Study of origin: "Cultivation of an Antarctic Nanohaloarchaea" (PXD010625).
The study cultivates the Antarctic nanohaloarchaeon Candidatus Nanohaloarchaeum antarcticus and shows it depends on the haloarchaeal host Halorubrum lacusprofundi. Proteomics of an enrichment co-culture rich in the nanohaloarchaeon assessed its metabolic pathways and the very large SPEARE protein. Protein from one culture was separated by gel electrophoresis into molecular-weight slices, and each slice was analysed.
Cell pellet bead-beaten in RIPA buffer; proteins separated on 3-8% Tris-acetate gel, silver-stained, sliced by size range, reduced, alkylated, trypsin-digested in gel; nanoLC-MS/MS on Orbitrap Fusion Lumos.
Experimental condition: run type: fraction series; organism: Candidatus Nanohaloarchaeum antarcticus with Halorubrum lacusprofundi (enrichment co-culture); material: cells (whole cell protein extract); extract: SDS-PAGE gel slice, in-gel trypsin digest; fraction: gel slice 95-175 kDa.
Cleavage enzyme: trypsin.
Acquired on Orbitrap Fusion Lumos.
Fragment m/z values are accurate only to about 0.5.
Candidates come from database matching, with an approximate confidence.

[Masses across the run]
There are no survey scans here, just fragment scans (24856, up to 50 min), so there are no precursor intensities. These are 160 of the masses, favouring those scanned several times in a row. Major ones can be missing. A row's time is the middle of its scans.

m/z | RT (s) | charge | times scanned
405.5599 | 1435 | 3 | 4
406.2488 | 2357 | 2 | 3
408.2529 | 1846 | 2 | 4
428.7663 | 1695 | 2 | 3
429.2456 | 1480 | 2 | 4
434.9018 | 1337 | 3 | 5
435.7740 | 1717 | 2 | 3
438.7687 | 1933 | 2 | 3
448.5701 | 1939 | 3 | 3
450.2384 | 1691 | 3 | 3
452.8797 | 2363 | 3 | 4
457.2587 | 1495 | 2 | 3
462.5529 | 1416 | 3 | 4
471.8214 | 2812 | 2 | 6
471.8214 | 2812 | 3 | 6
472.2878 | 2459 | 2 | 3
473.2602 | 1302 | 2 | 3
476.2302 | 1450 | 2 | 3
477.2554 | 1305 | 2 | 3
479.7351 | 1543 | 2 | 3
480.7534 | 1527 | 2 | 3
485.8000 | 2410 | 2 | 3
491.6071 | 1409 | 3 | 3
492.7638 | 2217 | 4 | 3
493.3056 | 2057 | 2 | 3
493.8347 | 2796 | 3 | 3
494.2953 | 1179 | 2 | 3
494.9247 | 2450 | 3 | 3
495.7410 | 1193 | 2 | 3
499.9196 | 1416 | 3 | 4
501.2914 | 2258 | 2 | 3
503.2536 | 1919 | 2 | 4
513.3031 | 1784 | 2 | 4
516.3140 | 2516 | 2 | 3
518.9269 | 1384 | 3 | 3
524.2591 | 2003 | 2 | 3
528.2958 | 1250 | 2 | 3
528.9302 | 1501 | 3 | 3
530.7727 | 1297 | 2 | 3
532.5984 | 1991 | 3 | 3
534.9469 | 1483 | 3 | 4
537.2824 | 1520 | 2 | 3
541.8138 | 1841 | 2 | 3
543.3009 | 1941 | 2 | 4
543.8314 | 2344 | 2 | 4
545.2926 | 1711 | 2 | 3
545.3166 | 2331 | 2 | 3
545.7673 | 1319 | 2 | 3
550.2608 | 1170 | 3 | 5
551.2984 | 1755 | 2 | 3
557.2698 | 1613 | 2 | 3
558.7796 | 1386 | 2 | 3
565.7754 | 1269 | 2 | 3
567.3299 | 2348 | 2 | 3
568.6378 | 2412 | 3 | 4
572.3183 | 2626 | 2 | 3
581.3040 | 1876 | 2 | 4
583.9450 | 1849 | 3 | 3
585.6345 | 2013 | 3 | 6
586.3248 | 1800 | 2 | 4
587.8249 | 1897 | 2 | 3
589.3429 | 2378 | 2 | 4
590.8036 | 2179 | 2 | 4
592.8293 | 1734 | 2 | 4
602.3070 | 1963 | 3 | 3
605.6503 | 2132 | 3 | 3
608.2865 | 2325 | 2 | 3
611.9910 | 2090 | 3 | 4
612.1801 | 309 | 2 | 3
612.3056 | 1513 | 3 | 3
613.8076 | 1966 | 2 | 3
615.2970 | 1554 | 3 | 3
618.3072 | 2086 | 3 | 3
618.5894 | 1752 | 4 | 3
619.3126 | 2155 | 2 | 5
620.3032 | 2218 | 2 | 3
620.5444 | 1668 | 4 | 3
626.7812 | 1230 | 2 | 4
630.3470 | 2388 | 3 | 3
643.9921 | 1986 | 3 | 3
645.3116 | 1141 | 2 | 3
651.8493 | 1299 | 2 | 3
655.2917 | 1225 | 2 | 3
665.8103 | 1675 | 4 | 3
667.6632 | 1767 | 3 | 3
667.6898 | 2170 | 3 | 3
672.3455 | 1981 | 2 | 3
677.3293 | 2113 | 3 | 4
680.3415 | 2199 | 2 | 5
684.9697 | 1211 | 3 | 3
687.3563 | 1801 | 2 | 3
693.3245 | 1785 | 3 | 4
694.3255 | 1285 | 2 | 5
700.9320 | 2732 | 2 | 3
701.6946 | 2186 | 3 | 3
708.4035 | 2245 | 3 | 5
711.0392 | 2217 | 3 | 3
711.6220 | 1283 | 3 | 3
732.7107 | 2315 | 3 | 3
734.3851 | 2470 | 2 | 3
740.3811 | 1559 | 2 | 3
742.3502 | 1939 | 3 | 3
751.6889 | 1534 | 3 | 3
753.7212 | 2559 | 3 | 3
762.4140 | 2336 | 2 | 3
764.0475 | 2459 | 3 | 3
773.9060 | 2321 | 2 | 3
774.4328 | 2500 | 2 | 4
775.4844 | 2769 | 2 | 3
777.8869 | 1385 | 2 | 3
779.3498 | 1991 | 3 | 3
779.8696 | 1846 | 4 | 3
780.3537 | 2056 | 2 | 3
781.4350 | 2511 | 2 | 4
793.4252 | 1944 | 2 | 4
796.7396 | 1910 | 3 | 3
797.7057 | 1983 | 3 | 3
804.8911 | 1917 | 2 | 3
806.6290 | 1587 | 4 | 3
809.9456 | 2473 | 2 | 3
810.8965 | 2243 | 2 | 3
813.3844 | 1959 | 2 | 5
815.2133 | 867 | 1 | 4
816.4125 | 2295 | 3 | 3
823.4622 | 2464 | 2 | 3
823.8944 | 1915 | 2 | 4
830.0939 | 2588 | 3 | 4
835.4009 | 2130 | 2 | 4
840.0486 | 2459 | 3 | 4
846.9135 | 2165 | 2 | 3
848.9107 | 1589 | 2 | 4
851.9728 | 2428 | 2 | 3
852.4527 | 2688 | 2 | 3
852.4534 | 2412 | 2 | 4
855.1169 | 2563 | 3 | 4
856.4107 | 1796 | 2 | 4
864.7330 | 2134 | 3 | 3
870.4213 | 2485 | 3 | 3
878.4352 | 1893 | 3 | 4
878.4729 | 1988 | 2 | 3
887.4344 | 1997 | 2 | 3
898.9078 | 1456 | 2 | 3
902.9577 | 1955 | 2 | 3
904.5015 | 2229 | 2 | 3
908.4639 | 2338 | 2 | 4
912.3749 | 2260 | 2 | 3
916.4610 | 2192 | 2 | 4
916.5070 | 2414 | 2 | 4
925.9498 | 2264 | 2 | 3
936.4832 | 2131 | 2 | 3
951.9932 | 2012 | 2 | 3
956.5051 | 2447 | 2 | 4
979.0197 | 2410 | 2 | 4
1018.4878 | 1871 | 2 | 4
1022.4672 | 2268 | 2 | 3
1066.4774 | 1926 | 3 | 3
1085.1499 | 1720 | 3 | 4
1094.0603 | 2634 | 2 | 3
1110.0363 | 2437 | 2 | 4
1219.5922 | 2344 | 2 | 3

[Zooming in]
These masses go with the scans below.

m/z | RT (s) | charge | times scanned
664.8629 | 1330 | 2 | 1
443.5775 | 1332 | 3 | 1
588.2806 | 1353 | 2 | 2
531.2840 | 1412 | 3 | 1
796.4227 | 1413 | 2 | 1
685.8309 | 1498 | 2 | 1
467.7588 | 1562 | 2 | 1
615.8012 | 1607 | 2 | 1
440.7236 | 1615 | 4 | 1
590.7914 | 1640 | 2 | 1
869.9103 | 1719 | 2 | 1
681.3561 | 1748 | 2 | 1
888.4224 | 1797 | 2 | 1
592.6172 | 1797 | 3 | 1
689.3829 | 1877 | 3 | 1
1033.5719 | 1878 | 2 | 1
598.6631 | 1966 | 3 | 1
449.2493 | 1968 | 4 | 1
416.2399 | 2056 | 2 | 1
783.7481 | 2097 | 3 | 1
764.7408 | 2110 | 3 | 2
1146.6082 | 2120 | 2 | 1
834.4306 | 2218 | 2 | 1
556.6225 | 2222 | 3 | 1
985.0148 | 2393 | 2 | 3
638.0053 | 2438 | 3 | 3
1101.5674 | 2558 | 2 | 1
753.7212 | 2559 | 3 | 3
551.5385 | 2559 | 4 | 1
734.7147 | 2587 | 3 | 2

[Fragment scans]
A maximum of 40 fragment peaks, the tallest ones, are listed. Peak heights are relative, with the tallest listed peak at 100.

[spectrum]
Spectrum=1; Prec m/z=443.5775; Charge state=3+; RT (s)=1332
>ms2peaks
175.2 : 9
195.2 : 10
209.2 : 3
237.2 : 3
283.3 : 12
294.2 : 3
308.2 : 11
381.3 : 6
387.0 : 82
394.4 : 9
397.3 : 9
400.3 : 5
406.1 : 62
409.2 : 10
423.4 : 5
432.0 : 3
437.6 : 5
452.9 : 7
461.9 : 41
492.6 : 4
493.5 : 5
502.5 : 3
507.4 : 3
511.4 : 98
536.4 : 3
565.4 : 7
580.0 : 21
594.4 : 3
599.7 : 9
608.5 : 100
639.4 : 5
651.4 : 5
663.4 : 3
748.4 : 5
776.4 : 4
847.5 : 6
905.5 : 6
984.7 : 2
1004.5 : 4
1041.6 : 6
Interpretation: IGHVEIDRPHR (almost certain, 99%)
Annotated peaks:
608.5: y10++
511.4: y8++
387.0: y9+++
406.1: y10+++
461.9: y7++
580.0: y9++
283.3: y4++
308.2: b3
195.2: b4-H2O++
409.2: y3
397.3: y6++
175.2: y1
599.7: y10-H2O++ or y10-NH3++
565.4: y4
905.5: y7-NH3
1004.5: y8-NH3
294.2: y2-H2O
663.4: y5-NH3
536.4: b5

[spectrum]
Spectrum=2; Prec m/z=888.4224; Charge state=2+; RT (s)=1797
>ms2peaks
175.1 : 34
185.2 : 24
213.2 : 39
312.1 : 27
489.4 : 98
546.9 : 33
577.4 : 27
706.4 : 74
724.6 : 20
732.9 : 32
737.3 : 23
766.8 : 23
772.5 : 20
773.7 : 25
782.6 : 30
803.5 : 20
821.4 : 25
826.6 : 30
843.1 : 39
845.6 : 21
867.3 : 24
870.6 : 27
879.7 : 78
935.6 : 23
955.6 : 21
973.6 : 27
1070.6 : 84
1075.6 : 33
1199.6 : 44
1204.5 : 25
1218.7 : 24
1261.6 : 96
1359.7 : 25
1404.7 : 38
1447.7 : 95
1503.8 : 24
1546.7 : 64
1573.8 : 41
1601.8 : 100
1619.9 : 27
Interpretation: LVVWGEDRDEC[+57.0215]IER (almost certain, 99%)
Annotated peaks:
1601.8: b13
489.4: y7++
1261.6: y10-NH3
1070.6: b9
879.7: parent-H2O++
706.4: y5
1546.7: y12-NH3
1199.6: b10
213.2: b2
175.1: y1
546.9: y8++
732.9: y11++
782.6: y12++
312.1: b3
577.4: y4
1359.7: b11
1204.5: y9-NH3
821.4: y6
185.2: a2
955.6: b8

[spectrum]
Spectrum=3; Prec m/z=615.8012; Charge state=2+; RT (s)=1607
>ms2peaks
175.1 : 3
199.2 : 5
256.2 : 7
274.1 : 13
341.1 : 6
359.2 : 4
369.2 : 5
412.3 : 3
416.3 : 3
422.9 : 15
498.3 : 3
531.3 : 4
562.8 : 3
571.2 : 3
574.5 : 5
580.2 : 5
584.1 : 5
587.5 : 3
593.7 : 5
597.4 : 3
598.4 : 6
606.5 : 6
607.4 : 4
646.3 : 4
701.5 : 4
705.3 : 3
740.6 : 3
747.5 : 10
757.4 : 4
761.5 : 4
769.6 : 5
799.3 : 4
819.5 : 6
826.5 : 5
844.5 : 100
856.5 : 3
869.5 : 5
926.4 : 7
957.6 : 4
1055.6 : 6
Interpretation: GDTLPTDDIQR (almost certain, 99%)
Annotated peaks:
844.5: y7
422.9: y7++
274.1: b3
747.5: y6
256.2: b3-H2O
369.2: b4-H2O
826.5: y7-H2O
957.6: y8
646.3: y5
531.3: y4
359.2: a4
587.5: y10++
175.1: y1
416.3: y3

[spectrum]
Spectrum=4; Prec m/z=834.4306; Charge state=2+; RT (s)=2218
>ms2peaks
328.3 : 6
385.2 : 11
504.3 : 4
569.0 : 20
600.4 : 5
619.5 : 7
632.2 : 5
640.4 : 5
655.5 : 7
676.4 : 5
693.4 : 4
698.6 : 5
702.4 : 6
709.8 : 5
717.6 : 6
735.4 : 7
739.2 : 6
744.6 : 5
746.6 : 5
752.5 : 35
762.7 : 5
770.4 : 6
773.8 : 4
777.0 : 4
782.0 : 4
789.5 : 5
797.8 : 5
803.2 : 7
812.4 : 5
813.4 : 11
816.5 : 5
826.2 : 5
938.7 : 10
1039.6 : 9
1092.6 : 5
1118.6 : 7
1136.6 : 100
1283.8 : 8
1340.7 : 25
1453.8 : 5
Interpretation: DVLGFPTWPHETLR (almost certain, 99%)
Annotated peaks:
1136.6: y9
752.5: y6
1340.7: y11
569.0: y9++
385.2: b4
938.7: y7
1039.6: y8
1283.8: y10
1118.6: y9-H2O
655.5: y5
735.4: y6-NH3
328.3: b3
702.4: a7
1453.8: y12
640.4: b11++
777.0: y13++
504.3: a5

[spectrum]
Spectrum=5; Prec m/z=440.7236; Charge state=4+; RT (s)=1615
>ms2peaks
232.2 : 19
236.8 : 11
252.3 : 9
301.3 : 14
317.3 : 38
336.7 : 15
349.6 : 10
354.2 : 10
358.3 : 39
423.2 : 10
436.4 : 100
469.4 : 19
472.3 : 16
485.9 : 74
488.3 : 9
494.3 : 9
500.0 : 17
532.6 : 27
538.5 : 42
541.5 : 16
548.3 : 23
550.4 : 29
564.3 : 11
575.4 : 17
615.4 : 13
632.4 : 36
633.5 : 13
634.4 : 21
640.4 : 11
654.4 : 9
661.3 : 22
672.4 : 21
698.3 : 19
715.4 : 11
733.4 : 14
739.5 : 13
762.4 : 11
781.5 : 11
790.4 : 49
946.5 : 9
Interpretation: FDREIEVGVPDRDGR (almost certain, 99%)
Annotated peaks:
485.9: y9++
790.4: b6
538.5: y14+++
358.3: y6++
550.4: y10++
548.3: b4
661.3: b5
232.2: y2
698.3: y6-NH3 or b12-H2O++
715.4: y6
762.4: a6
252.3: y4++
946.5: b8

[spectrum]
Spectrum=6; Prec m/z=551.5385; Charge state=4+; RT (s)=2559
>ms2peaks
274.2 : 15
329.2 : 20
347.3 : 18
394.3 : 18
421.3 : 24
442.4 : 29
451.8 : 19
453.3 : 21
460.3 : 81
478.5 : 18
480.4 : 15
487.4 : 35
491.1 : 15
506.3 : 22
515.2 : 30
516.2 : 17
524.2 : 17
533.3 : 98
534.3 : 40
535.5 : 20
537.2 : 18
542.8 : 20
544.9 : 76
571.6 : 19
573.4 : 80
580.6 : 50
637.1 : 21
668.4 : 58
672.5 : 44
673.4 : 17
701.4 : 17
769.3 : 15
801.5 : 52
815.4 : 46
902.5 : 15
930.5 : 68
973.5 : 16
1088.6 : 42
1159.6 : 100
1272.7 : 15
Interpretation: DGRLPEFSADAIEEVILEAK via the M+1 peak (almost certain, 99%)
Annotated peaks:
1159.6: b11
460.3: y4
573.4: y5
544.9: b10++
930.5: y8
668.4: b6
801.5: y7
580.6: b11++
815.4: b7 or b15++
672.5: y6
1088.6: b10
487.4: b9++
637.1: b12++
329.2: b3
451.8: b8++
571.6: b11-H2O++
347.3: y3
701.4: b13++
673.4: y6 13C
973.5: b9
902.5: b8
1272.7: b12

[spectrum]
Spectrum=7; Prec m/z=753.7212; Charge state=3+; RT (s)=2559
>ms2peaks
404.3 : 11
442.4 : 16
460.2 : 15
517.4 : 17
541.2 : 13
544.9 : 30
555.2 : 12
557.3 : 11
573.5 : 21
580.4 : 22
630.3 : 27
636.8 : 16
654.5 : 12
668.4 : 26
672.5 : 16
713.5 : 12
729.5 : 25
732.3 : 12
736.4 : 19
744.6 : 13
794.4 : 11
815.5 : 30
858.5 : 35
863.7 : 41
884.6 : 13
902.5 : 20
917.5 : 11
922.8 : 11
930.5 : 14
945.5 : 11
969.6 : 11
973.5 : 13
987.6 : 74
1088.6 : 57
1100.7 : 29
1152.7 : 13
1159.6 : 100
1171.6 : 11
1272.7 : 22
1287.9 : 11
Interpretation: DGRLPEFSADAIEE[+57.0215]VILEAK (about even, 45%); alternatively DGRLPEFSADAIEEVILE[+57.0215]AK (less likely, 20%); alternatively DGRLPEFSADAIE[+57.0215]EVILEAK (less likely, 5%); alternatively none of these (less likely, 30%)
Annotated peaks (first sequence):
1159.6: b11
987.6: y8
1088.6: b10
858.5: y7
815.5: b7
544.9: b10++
1100.7: y9
668.4: b6
1272.7: b12
580.4: b11++
573.5: y5
902.5: b8
442.4: b4
636.8: b12++
672.5: y6
460.2: y4
973.5: b9
884.6: b8-H2O
654.5: y6-H2O
1171.6: y10
969.6: y8-H2O
794.4: b14++
945.5: a9

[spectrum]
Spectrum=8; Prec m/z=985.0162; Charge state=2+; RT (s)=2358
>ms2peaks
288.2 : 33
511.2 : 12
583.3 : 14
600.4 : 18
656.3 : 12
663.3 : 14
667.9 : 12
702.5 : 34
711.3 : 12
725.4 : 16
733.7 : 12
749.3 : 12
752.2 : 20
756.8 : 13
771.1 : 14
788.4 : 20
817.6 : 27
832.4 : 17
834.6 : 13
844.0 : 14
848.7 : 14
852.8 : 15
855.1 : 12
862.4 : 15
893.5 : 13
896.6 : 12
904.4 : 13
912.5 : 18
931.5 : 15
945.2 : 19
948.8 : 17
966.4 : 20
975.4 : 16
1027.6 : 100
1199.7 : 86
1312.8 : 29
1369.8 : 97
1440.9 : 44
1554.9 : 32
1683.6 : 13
Interpretation: TLAENAGLD[+57.0215]PIDSLVDLR (highly likely, 90%)
Annotated peaks:
1027.6: y9
1369.8: y12
1199.7: y10
1440.9: y13
702.5: y6
288.2: y2
1554.9: y14
1312.8: y11
817.6: y7
912.5: y8-H2O
600.4: b6
583.3: b6-NH3
511.2: b5-H2O

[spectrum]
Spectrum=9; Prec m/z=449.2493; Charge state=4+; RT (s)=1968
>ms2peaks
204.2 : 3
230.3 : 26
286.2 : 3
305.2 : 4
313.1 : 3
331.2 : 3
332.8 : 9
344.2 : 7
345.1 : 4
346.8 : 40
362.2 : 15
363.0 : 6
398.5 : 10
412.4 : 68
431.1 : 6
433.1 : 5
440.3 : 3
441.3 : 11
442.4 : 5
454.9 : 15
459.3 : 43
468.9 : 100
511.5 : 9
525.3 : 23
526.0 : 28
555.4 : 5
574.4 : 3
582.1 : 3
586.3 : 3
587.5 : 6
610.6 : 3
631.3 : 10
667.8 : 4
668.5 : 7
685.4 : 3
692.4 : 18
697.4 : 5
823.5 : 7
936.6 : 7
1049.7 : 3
Interpretation: IRGDLHMLLIGDPGTGK via the M+1 peak (almost certain, 99%)
Annotated peaks:
468.9: b8++
412.4: b7++
459.3: y5
346.8: b6++
230.3: y5++
525.3: b9++
692.4: b6
362.2: y4
441.3: y5-H2O
631.3: y7
936.6: b8
823.5: b7
344.2: y4-H2O
555.4: b5
305.2: y3
610.6: b11++
582.1: b10++
574.4: y6
1049.7: b9
204.2: y2

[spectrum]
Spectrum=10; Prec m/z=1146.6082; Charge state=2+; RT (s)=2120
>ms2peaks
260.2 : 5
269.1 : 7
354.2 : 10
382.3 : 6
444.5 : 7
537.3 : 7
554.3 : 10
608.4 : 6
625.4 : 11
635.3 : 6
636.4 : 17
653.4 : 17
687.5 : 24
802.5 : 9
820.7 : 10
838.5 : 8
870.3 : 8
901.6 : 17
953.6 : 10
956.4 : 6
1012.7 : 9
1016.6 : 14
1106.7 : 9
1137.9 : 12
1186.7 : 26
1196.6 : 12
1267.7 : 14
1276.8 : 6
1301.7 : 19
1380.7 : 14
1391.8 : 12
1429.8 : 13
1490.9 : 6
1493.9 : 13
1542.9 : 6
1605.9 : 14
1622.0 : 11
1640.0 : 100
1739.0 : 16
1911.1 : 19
Interpretation: GPNIGDVPLKDGIDVDGGEALLK (almost certain, 99%)
Annotated peaks:
1640.0: y16
1186.7: y12
687.5: y7
1911.1: y19
1301.7: y13
636.4: b7-NH3
901.6: y9
653.4: b7
1739.0: y17
1016.6: y10
1605.9: b16
1429.8: y14
1137.9: parent-H2O++
1391.8: b14
625.4: a7
1622.0: y16-H2O
820.7: y16++
354.2: a4
554.3: b6
1106.7: b11
1012.7: y20++
802.5: y8
870.3: y17++
444.5: y4
269.1: b3
537.3: b6-NH3
1276.8: b13
635.3: b7-H2O
382.3: b4
1490.9: b15
1542.9: y15
956.4: y19++
260.2: y2

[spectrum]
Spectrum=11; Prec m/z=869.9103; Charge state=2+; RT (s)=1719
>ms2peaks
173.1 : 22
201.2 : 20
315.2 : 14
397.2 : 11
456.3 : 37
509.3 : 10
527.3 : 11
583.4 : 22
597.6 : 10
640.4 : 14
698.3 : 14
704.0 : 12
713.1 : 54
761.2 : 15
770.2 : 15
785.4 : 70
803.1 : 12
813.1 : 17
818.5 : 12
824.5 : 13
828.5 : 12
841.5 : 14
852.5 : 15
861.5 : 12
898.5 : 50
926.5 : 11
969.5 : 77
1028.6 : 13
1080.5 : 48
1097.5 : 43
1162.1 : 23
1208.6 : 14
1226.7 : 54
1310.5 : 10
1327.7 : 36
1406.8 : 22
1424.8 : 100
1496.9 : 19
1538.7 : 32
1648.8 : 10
Interpretation: TVNPTEQALSDADYSK (almost certain, 99%)
Annotated peaks:
1424.8: y13
969.5: y9
785.4: y7
713.1: y13++
1226.7: y11
898.5: y8
1097.5: y10
1327.7: y12
1538.7: y14
583.4: y5
1406.8: y13-H2O
173.1: a2
201.2: b2
770.2: y14++ or b7
841.5: b8
1208.6: y11-H2O
315.2: b3
698.3: y6
824.5: b8-NH3
704.0: y13-H2O++
397.2: y3
1310.5: y12-NH3

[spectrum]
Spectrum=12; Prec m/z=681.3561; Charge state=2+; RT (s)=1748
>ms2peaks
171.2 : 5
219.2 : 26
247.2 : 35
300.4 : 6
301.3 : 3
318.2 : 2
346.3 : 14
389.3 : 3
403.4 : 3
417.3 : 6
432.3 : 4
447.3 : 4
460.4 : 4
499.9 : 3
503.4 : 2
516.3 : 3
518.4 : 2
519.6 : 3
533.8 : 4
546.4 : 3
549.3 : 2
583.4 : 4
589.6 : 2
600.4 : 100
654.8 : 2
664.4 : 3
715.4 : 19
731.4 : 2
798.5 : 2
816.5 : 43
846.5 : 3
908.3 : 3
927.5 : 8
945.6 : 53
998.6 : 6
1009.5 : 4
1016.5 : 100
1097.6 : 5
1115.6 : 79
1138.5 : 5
Interpretation: FVVAETDPAGTVR (almost certain, 99%)
Annotated peaks:
1016.5: y10
600.4: y6
1115.6: y11
945.6: y9
816.5: y8
247.2: b2
219.2: a2
715.4: y7
346.3: b3
927.5: y9-H2O
417.3: b4
998.6: y10-H2O
1097.6: y11-H2O
432.3: y4
583.4: y6-NH3
389.3: a4
546.4: b5
318.2: a3
503.4: y5
798.5: y8-H2O
518.4: a5

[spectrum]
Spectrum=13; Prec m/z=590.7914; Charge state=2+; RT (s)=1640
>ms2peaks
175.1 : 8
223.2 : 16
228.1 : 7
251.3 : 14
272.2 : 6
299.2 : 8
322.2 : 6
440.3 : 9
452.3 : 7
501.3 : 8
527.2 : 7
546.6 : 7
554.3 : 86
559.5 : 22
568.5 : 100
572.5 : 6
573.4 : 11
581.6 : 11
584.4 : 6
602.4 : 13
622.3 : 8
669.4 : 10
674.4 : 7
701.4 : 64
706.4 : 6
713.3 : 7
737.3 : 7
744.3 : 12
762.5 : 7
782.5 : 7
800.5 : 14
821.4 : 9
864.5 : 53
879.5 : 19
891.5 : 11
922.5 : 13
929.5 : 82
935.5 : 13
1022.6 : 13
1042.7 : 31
Interpretation: ASSAYFPGQPR (almost certain, 99%)
Annotated peaks:
554.3: y5
701.4: y6
864.5: y7
935.5: y8
1022.6: y9
891.5: b9-H2O
581.6: parent-H2O++
440.3: y4-NH3
175.1: y1
299.2: b4-H2O
228.1: b3-H2O
452.3: a5
272.2: y2
706.4: b7-H2O

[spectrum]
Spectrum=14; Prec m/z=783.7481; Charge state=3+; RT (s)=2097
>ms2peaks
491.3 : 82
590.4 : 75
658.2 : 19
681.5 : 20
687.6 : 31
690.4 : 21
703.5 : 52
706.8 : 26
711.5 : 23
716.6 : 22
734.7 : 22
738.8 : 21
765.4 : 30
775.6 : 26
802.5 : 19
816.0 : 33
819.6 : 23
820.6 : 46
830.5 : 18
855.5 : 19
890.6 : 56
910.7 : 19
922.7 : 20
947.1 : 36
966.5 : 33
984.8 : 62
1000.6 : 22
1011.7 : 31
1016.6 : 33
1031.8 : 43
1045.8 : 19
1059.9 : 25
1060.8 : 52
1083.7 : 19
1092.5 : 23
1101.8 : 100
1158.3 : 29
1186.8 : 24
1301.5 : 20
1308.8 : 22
Interpretation: unknown

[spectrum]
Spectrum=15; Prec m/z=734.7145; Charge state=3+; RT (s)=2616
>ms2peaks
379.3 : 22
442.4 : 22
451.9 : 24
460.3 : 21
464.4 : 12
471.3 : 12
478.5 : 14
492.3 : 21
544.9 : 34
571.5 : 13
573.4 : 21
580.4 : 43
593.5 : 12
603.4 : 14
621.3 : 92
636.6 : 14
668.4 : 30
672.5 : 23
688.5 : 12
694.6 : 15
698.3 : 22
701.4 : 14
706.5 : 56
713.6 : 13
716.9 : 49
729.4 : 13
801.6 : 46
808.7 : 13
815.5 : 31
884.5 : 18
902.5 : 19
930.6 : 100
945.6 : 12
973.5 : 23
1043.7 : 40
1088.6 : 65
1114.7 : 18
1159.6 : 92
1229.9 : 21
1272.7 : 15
Interpretation: DGRLPEFSADAIEEVILEAK (almost certain, 99%)
Annotated peaks:
930.6: y8
1159.6: b11
1088.6: b10
801.6: y7
580.4: b11++
1043.7: y9
544.9: b10++
815.5: b7 or b15++
668.4: b6
451.9: b8++
672.5: y6
973.5: b9
442.4: b4 or y4-H2O
573.4: y5
460.3: y4
902.5: b8
884.5: b8-H2O
1114.7: y10
1272.7: b12
694.6: y13++
701.4: b13++
571.5: b11-H2O++

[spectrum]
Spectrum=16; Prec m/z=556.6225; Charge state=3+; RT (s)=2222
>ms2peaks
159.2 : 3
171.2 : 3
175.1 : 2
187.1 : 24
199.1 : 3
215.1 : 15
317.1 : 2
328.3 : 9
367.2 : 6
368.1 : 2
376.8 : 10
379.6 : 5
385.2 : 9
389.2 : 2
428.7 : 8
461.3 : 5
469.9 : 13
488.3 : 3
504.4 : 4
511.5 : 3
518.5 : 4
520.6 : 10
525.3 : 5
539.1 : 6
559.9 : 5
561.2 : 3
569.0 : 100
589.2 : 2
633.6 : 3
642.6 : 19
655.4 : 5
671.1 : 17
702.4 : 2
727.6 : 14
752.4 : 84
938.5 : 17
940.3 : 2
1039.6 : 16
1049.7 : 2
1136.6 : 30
Same neutral mass as scan 4, at another charge and at about the same time. The peaks in common include scan 4's b3, b4, y5, y6, y7, y8, y9 and y9++.
Interpretation: DVLGFPTWPHETLR (almost certain, 99%)
Annotated peaks:
569.0: y9++
752.4: y6
1136.6: y9
187.1: a2
642.6: y10++
671.1: y11++
938.5: y7
1039.6: y8
215.1: b2
727.6: y12++
469.9: y7++
520.6: y8++
376.8: y6++
385.2: b4
328.3: b3
428.7: y10+++
367.2: b4-H2O
379.6: y9+++
655.4: y5
559.9: y9-H2O++
511.5: y8-H2O++
159.2: W immonium
175.1: y1
389.2: y3
368.1: b4-H2O 13C

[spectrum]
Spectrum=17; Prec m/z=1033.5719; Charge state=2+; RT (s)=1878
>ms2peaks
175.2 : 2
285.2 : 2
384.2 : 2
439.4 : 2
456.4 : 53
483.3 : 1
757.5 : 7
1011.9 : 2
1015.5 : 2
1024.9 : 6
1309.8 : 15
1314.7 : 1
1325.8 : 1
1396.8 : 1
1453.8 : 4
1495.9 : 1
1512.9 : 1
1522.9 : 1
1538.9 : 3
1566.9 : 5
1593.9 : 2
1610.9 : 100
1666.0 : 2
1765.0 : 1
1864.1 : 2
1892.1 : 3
Interpretation: GQVVVIGATNRVDSVDPALR (highly likely, 90%)
Annotated peaks:
1610.9: b16
456.4: y4
1309.8: b13
757.5: y7
1024.9: parent-H2O++
1566.9: y15-NH3
1453.8: y14-NH3
1892.1: b19
1666.0: y16-NH3
1593.9: b16-NH3
175.2: y1
384.2: b4
439.4: y4-NH3
285.2: b3
1495.9: b15
483.3: b5
1765.0: y17-NH3

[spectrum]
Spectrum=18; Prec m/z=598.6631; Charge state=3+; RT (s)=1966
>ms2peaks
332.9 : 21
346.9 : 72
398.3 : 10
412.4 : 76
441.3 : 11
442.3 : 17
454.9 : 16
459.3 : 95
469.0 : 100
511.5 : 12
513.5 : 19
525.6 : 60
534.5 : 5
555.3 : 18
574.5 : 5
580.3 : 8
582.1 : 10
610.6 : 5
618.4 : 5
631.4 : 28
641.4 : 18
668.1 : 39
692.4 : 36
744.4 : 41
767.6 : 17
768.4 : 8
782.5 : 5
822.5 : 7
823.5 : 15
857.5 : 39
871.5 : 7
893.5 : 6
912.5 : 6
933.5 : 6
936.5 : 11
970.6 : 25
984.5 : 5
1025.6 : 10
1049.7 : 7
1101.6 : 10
Interpretation: IRGDLHMLLIGDPGTGK via the M+1 peak (almost certain, 99%)
Annotated peaks:
469.0: b8++
459.3: y5
412.4: b7++
346.9: b6++
525.6: b9++
744.4: y8
857.5: y9
668.1: b12++
692.4: b6
631.4: y7
970.6: y10
555.3: b5
442.3: b4
823.5: b7
441.3: y5-H2O
936.5: b8
582.1: b10++
1101.6: y11
1049.7: b9
574.5: y6
610.6: b11++

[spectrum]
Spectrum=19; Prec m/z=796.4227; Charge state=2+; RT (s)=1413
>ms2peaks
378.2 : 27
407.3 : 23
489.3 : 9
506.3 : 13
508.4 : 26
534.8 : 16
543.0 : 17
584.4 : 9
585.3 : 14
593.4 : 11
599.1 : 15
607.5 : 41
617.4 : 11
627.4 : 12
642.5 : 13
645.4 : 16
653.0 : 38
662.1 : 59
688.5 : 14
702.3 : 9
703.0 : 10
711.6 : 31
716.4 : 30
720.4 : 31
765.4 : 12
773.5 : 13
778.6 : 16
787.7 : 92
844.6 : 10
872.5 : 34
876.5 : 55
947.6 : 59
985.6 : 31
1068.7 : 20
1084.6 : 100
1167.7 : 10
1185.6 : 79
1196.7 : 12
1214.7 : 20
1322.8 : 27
Interpretation: GIVHTHAGVLTQC[+57.0215]AK (almost certain, 99%)
Annotated peaks:
1084.6: y10
787.7: parent-H2O++
1185.6: y11
947.6: y9
662.1: y12++
876.5: y8
607.5: y5
872.5: b9
711.6: y13++
985.6: b10
720.4: y6
716.4: b7
378.2: y3
1322.8: y12
508.4: b5
407.3: b4
1214.7: b12
1068.7: b11-H2O
543.0: y10++
645.4: b6
506.3: y4
773.5: b8
1196.7: b12-H2O
627.4: b6-H2O
617.4: a6
593.4: y11++
1167.7: y11-H2O
489.3: y4-NH3
702.3: y6-H2O or y13-H2O++
584.4: y11-H2O++

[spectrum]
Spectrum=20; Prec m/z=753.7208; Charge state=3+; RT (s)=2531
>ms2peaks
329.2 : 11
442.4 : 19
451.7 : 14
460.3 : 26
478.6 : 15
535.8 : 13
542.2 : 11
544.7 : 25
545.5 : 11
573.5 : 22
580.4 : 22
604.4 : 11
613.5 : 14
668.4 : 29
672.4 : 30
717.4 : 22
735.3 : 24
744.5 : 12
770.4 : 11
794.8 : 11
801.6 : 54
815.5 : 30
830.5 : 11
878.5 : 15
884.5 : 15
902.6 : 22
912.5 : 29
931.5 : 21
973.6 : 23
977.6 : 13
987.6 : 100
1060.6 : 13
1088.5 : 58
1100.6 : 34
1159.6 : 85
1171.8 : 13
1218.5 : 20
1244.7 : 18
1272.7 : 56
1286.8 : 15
Compared with scan 15, this peptide measures about 57.02 Da heavier. Recurring here: scan 15's b10++, b11, b11++, b12, y4, y5, y6 and y7. Moved by the same mass: scan 15's y8 to 987.6, y9 to 1100.6, y10 to 1171.8.
Interpretation: DGRLPEFSADAIE[+57.0215]EVILEAK (highly likely, 85%); alternatively DGRLPEFSADAIEE[+57.0215]VILEAK (less likely, 5%)
Annotated peaks (first sequence):
987.6: y8
1159.6: b11
1088.5: b10
1272.7: b12
801.6: y7
1100.6: y9
672.4: y6
815.5: b7
668.4: b6
460.3: y4
544.7: b10++
973.6: b9
580.4: b11++
902.6: b8
573.5: y5
442.4: b4 or y4-H2O
1286.8: y11
884.5: b8-H2O
1171.8: y10
535.8: b10-H2O++
794.8: b14++
329.2: b3

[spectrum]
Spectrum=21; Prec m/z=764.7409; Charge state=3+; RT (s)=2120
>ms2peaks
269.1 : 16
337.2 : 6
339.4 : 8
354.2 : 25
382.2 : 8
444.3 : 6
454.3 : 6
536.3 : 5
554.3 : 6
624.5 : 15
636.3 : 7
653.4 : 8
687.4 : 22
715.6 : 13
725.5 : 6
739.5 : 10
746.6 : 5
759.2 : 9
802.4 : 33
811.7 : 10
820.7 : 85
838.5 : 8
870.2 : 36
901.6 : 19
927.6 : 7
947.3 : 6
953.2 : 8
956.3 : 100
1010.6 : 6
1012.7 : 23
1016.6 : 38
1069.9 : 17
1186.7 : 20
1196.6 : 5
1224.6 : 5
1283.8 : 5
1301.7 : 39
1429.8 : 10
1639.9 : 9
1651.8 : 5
The same neutral mass as scan 10, in a different charge state and at about the same time. Recurring here: that scan's y12, y13, y14, y16, y16++, y17++, y19++ and y20++.
Interpretation: GPNIGDVPLKDGIDVDGGEALLK (almost certain, 99%)
Annotated peaks:
956.3: y19++
820.7: y16++
1301.7: y13
1016.6: y10
870.2: y17++
802.4: y8
354.2: a4
1012.7: y20++
687.4: y7
1186.7: y12
901.6: y9
1069.9: y21++
269.1: b3
715.6: y14++
811.7: y16-H2O++
1429.8: y14
1639.9: y16
382.2: b4
653.4: b7
927.6: y18++
636.3: b7-NH3
947.3: y19-H2O++
444.3: y4
554.3: b6
1283.8: y13-H2O
536.3: b6-H2O

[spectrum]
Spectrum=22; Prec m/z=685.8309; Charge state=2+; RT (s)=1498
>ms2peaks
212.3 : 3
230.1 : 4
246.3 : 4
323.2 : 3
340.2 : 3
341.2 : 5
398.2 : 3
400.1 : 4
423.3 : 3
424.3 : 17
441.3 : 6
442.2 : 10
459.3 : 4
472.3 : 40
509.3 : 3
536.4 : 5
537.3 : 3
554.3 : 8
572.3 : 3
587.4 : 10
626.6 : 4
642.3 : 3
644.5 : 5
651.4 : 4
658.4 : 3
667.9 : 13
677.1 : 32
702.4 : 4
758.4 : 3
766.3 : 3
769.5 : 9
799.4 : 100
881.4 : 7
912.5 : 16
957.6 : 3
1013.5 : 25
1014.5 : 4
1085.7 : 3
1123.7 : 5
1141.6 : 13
Interpretation: QTQTLPEDPEGR (highly likely, 90%)
Annotated peaks:
799.4: y7
677.1: parent-H2O++
1013.5: y9
912.5: y8
1141.6: y10
442.2: b4-NH3
554.3: b5-H2O
1123.7: y10-H2O
341.2: b3-NH3
651.4: b6-H2O
230.1: b2
1014.5: y9 13C
459.3: b4
702.4: y6
400.1: y7++
340.2: b3-H2O
572.3: b5
212.3: b2-H2O

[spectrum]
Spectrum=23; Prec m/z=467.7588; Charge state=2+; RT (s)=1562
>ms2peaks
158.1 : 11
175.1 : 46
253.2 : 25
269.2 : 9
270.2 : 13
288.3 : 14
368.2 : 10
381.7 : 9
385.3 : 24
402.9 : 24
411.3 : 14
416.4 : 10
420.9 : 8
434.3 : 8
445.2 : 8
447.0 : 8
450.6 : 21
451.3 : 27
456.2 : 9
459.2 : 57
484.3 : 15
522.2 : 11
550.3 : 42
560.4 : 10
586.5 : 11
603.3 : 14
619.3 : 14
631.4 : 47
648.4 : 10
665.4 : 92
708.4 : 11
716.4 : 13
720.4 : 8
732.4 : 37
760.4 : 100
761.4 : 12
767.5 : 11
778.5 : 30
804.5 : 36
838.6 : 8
Interpretation: LRDVFER (highly likely, 95%)
Annotated peaks:
760.4: b6
665.4: y5
459.2: parent-H2O++
631.4: b5
175.1: y1
550.3: y4
804.5: y6-NH3
451.3: y3
253.2: b2-NH3
385.3: b3
484.3: b4
411.3: y6++
270.2: b2
761.4: b6 13C
158.1: y1-NH3
368.2: b3-NH3
648.4: y5-NH3
434.3: y3-NH3

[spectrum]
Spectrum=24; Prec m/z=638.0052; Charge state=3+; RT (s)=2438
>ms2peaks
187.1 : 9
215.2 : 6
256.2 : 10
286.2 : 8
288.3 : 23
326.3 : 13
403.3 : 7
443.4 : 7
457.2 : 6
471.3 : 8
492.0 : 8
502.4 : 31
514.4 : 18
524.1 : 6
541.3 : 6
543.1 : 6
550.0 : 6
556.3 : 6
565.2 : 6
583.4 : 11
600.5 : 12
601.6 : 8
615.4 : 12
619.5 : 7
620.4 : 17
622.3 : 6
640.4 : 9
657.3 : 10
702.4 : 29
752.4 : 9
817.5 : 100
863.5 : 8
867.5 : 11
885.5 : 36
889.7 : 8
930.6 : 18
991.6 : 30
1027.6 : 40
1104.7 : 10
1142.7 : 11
Compared with scan 8, the neutral mass is about 57.02 Da lighter. The peaks in common include scan 8's b6, y2, y6, y7 and y9. Shifted by that mass: scan 8's y10 to 1142.7.
Interpretation: TLAENAGLDPIDSLVDLR (almost certain, 99%)
Annotated peaks:
817.5: y7
1027.6: y9
885.5: b9
502.4: y4
702.4: y6
288.3: y2
514.4: y9++
930.6: y8
600.5: b6
615.4: y5
1142.7: y10
867.5: b9-H2O
657.3: b7
640.4: b7-NH3 or b13-H2O++
187.1: a2
752.4: b8-H2O
492.0: b10++
286.2: b3
403.3: y3
619.5: y11-H2O++
443.4: b9++
215.2: b2

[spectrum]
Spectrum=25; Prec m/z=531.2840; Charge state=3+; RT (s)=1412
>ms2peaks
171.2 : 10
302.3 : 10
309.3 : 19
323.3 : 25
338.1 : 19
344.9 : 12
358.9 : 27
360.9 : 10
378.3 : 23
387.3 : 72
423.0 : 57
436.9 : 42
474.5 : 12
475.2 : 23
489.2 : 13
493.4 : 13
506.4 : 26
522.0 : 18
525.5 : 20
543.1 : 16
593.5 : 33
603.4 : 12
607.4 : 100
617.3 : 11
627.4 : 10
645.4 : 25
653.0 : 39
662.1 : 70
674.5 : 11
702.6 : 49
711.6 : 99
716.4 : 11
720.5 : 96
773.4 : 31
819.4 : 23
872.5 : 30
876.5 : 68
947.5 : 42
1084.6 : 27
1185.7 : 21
Same neutral mass as scan 19, in a different charge state and at about the same time. Recurring here: that scan's y8, y9, y10, y10++, y11, y11++, y12++ and y13++.
Interpretation: GIVHTHAGVLTQC[+57.0215]AK (almost certain, 99%)
Annotated peaks:
607.4: y5
711.6: y13++
720.5: y6
387.3: b8++
662.1: y12++
876.5: y8
947.5: y9
436.9: b9++
653.0: y12-H2O++
593.5: y11++
773.4: b8
872.5: b9
358.9: b7++
1084.6: y10
506.4: y4
645.4: b6
323.3: b6++
378.3: y3
819.4: y7
1185.7: y11
525.5: parent-H2O+++
543.1: y10++
489.2: y4-NH3
493.4: b10++
474.5: y9++
716.4: b7
171.2: b2
627.4: b6-H2O
360.9: y6++

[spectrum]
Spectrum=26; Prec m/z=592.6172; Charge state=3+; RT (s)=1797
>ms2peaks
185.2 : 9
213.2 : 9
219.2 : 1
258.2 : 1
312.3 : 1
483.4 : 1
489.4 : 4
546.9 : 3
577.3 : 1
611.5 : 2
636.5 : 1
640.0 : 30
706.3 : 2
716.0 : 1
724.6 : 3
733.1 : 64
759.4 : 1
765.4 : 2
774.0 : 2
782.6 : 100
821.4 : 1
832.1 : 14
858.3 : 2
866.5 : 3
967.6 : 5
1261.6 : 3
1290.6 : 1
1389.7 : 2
The same neutral mass as scan 2, at another charge and at about the same time. Recurring here: that scan's b3, y4, y5, y6, y7++, y8++, y11++ and y12++.
Interpretation: LVVWGEDRDEC[+57.0215]IER (almost certain, 99%)
Annotated peaks:
782.6: y12++
733.1: y11++
640.0: y10++
832.1: y13++
185.2: a2
213.2: b2
489.4: y7++
546.9: y8++
724.6: y11-NH3++
1261.6: y10-NH3
706.3: y5
312.3: b3
821.4: y6
577.3: y4

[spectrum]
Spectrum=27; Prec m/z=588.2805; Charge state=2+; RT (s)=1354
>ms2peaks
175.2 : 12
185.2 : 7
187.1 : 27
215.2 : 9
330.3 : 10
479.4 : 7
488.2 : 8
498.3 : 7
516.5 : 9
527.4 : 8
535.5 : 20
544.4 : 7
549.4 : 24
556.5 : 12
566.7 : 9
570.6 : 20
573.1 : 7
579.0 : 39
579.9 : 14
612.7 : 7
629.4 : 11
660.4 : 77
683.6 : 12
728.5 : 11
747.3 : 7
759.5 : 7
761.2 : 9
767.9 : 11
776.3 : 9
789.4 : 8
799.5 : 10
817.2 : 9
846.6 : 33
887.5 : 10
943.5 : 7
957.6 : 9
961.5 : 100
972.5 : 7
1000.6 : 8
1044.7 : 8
Interpretation: TLDGEPTSAER (highly likely, 90%)
Annotated peaks:
961.5: y9
660.4: y6
579.0: parent-H2O++
846.6: y8
187.1: a2
175.2: y1
330.3: b3
215.2: b2
789.4: y7
488.2: a5
943.5: y9-H2O
498.3: b5-H2O

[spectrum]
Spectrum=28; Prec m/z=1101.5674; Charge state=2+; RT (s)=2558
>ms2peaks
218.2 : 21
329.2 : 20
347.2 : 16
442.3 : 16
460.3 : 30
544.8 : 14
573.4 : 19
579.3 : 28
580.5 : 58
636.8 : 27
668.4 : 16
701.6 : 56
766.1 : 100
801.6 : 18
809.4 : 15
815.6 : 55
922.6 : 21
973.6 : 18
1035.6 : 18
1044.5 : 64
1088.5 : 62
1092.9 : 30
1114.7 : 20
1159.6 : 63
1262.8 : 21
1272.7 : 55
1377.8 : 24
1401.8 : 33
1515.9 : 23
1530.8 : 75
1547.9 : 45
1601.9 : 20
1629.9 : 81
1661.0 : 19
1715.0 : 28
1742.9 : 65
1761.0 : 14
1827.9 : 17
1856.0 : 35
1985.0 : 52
Same neutral mass as scan 15, in a different charge state. Shared peaks include scan 15's b11, b11++, b12, b13++, y4, y5, y7 and y10.
Interpretation: DGRLPEFSADAIEEVILEAK (almost certain, 99%)
Annotated peaks:
766.1: b14++
1629.9: b15
1530.8: b14
1742.9: b16
1044.5: y19++
1159.6: b11
1088.5: b10
580.5: b11++
701.6: b13++
1272.7: b12
815.6: b15++ or b7
1985.0: b18
1856.0: b17
1401.8: b13
460.3: y4
1092.9: parent-H2O++
1715.0: a16
636.8: b12++
218.2: y2
1601.9: a15
329.2: b3
1114.7: y10
573.4: y5
801.6: y7
973.6: b9
1827.9: a17
442.3: b4
347.2: y3
668.4: b6
1761.0: y16
544.8: b10++

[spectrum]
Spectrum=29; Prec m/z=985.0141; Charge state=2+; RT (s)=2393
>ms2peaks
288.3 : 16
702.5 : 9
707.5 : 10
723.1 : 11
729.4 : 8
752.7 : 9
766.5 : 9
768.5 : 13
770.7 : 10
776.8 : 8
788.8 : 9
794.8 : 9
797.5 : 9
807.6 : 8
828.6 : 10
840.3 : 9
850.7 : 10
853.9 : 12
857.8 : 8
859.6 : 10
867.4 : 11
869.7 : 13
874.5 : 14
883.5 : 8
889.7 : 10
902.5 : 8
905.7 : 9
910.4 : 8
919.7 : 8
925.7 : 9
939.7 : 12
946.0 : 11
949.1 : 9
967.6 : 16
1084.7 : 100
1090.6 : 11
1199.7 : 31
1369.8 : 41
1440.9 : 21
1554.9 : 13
Interpretation: TLAENAGLDPID[+57.0215]SLVDLR (less likely, 35%); alternatively none of these (more likely than not, 65%)
Annotated peaks:
1084.7: y9
1369.8: y12
1199.7: y10
1440.9: y13
288.3: y2
874.5: y7
1554.9: y14
867.4: b9-H2O
770.7: b8
702.5: y6
925.7: y17-H2O++

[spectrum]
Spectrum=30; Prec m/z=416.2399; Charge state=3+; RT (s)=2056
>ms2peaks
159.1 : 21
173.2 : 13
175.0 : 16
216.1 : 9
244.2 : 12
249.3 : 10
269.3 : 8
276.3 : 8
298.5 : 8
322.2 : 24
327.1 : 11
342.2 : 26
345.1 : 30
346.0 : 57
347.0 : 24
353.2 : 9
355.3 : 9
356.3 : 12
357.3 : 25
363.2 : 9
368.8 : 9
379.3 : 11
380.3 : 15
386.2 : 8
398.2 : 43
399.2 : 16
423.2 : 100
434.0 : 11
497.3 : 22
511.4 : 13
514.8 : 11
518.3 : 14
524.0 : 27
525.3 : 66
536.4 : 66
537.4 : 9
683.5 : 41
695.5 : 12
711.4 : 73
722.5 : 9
Interpretation: SLRPAWLTFR (almost certain, 99%)
Annotated peaks:
423.2: y3
711.4: b6
525.3: b5
536.4: y4
524.0: y8++
357.3: b3
322.2: y2
159.1: W immonium
175.0: y1
173.2: a2
356.3: b6++
722.5: y5
537.4: y4 13C

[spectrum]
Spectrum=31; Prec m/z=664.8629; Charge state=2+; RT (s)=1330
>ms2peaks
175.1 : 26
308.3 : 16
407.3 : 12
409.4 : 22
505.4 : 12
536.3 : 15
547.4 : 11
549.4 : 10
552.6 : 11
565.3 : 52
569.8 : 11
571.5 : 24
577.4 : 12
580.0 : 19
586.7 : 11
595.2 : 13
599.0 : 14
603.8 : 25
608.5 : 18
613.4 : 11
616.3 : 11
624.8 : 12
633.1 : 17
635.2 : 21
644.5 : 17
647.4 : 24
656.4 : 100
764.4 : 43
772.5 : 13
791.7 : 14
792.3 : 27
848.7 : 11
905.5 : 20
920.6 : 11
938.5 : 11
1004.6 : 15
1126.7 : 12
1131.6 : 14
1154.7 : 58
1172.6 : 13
The same neutral mass as scan 1, at another charge and at about the same time. Recurring here: that scan's b3, b5, y1, y3, y4, y9++ and y10++.
Interpretation: IGHVEIDRPHR (almost certain, 99%)
Annotated peaks:
1154.7: b10
565.3: y4
764.4: b7
175.1: y1
409.4: y3
905.5: y7-NH3
580.0: y9++
608.5: y10++
308.3: b3
1004.6: y8-NH3
536.3: b5
407.3: b4
1126.7: a10
920.6: b8
547.4: y4-H2O

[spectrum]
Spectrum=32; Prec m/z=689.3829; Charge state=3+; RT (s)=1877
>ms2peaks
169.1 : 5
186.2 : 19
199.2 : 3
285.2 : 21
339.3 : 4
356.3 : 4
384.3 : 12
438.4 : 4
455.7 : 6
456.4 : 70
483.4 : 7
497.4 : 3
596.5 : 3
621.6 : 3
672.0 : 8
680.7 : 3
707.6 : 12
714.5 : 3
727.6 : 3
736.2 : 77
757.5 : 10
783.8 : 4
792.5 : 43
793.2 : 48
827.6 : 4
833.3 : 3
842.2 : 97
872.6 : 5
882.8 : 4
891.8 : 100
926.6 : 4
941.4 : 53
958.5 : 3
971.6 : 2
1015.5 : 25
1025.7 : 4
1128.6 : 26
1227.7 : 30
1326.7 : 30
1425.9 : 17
The same neutral mass as scan 17, in a different charge state and at about the same time. Recurring here: scan 17's b3, b4, b5, y4 and y7.
Interpretation: GQVVVIGATNRVDSVDPALR (almost certain, 99%)
Annotated peaks:
891.8: y17++
842.2: y16++
736.2: y14++
456.4: y4
941.4: y18++
792.5: y15++
285.2: b3
186.2: b2
384.3: b4
707.6: y13++
757.5: y7
672.0: y12++
483.4: b5
872.6: y8
169.1: b2-NH3
438.4: y4-H2O
356.3: a4
882.8: y17-H2O++
621.6: y11++
596.5: b6
971.6: y9

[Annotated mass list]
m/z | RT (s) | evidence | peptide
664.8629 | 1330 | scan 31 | IGHVEIDRPHR
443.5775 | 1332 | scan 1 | IGHVEIDRPHR
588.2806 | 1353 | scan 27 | TLDGEPTSAER
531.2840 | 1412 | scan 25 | GIVHTHAGVLTQC[+57.0215]AK
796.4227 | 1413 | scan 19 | GIVHTHAGVLTQC[+57.0215]AK
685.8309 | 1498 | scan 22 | QTQTLPEDPEGR
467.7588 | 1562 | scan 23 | LRDVFER
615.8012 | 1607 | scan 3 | GDTLPTDDIQR
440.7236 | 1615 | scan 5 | FDREIEVGVPDRDGR
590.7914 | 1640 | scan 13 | ASSAYFPGQPR
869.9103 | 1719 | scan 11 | TVNPTEQALSDADYSK
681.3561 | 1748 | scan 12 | FVVAETDPAGTVR
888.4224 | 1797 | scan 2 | LVVWGEDRDEC[+57.0215]IER
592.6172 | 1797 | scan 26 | LVVWGEDRDEC[+57.0215]IER
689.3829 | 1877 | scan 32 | GQVVVIGATNRVDSVDPALR
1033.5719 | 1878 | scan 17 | GQVVVIGATNRVDSVDPALR
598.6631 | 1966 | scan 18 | IRGDLHMLLIGDPGTGK via the M+1 peak
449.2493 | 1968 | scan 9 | IRGDLHMLLIGDPGTGK via the M+1 peak
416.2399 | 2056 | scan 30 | SLRPAWLTFR
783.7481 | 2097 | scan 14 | unassigned
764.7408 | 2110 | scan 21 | GPNIGDVPLKDGIDVDGGEALLK
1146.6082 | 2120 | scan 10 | GPNIGDVPLKDGIDVDGGEALLK
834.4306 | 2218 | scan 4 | DVLGFPTWPHETLR
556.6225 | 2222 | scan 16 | DVLGFPTWPHETLR
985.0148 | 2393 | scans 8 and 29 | TLAENAGLD[+57.0215]PIDSLVDLR
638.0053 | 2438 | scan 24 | TLAENAGLDPIDSLVDLR
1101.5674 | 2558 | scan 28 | DGRLPEFSADAIEEVILEAK
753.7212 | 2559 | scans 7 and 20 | DGRLPEFSADAIE[+57.0215]EVILEAK (site uncertain)
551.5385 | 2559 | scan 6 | DGRLPEFSADAIEEVILEAK via the M+1 peak
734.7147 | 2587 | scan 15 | DGRLPEFSADAIEEVILEAK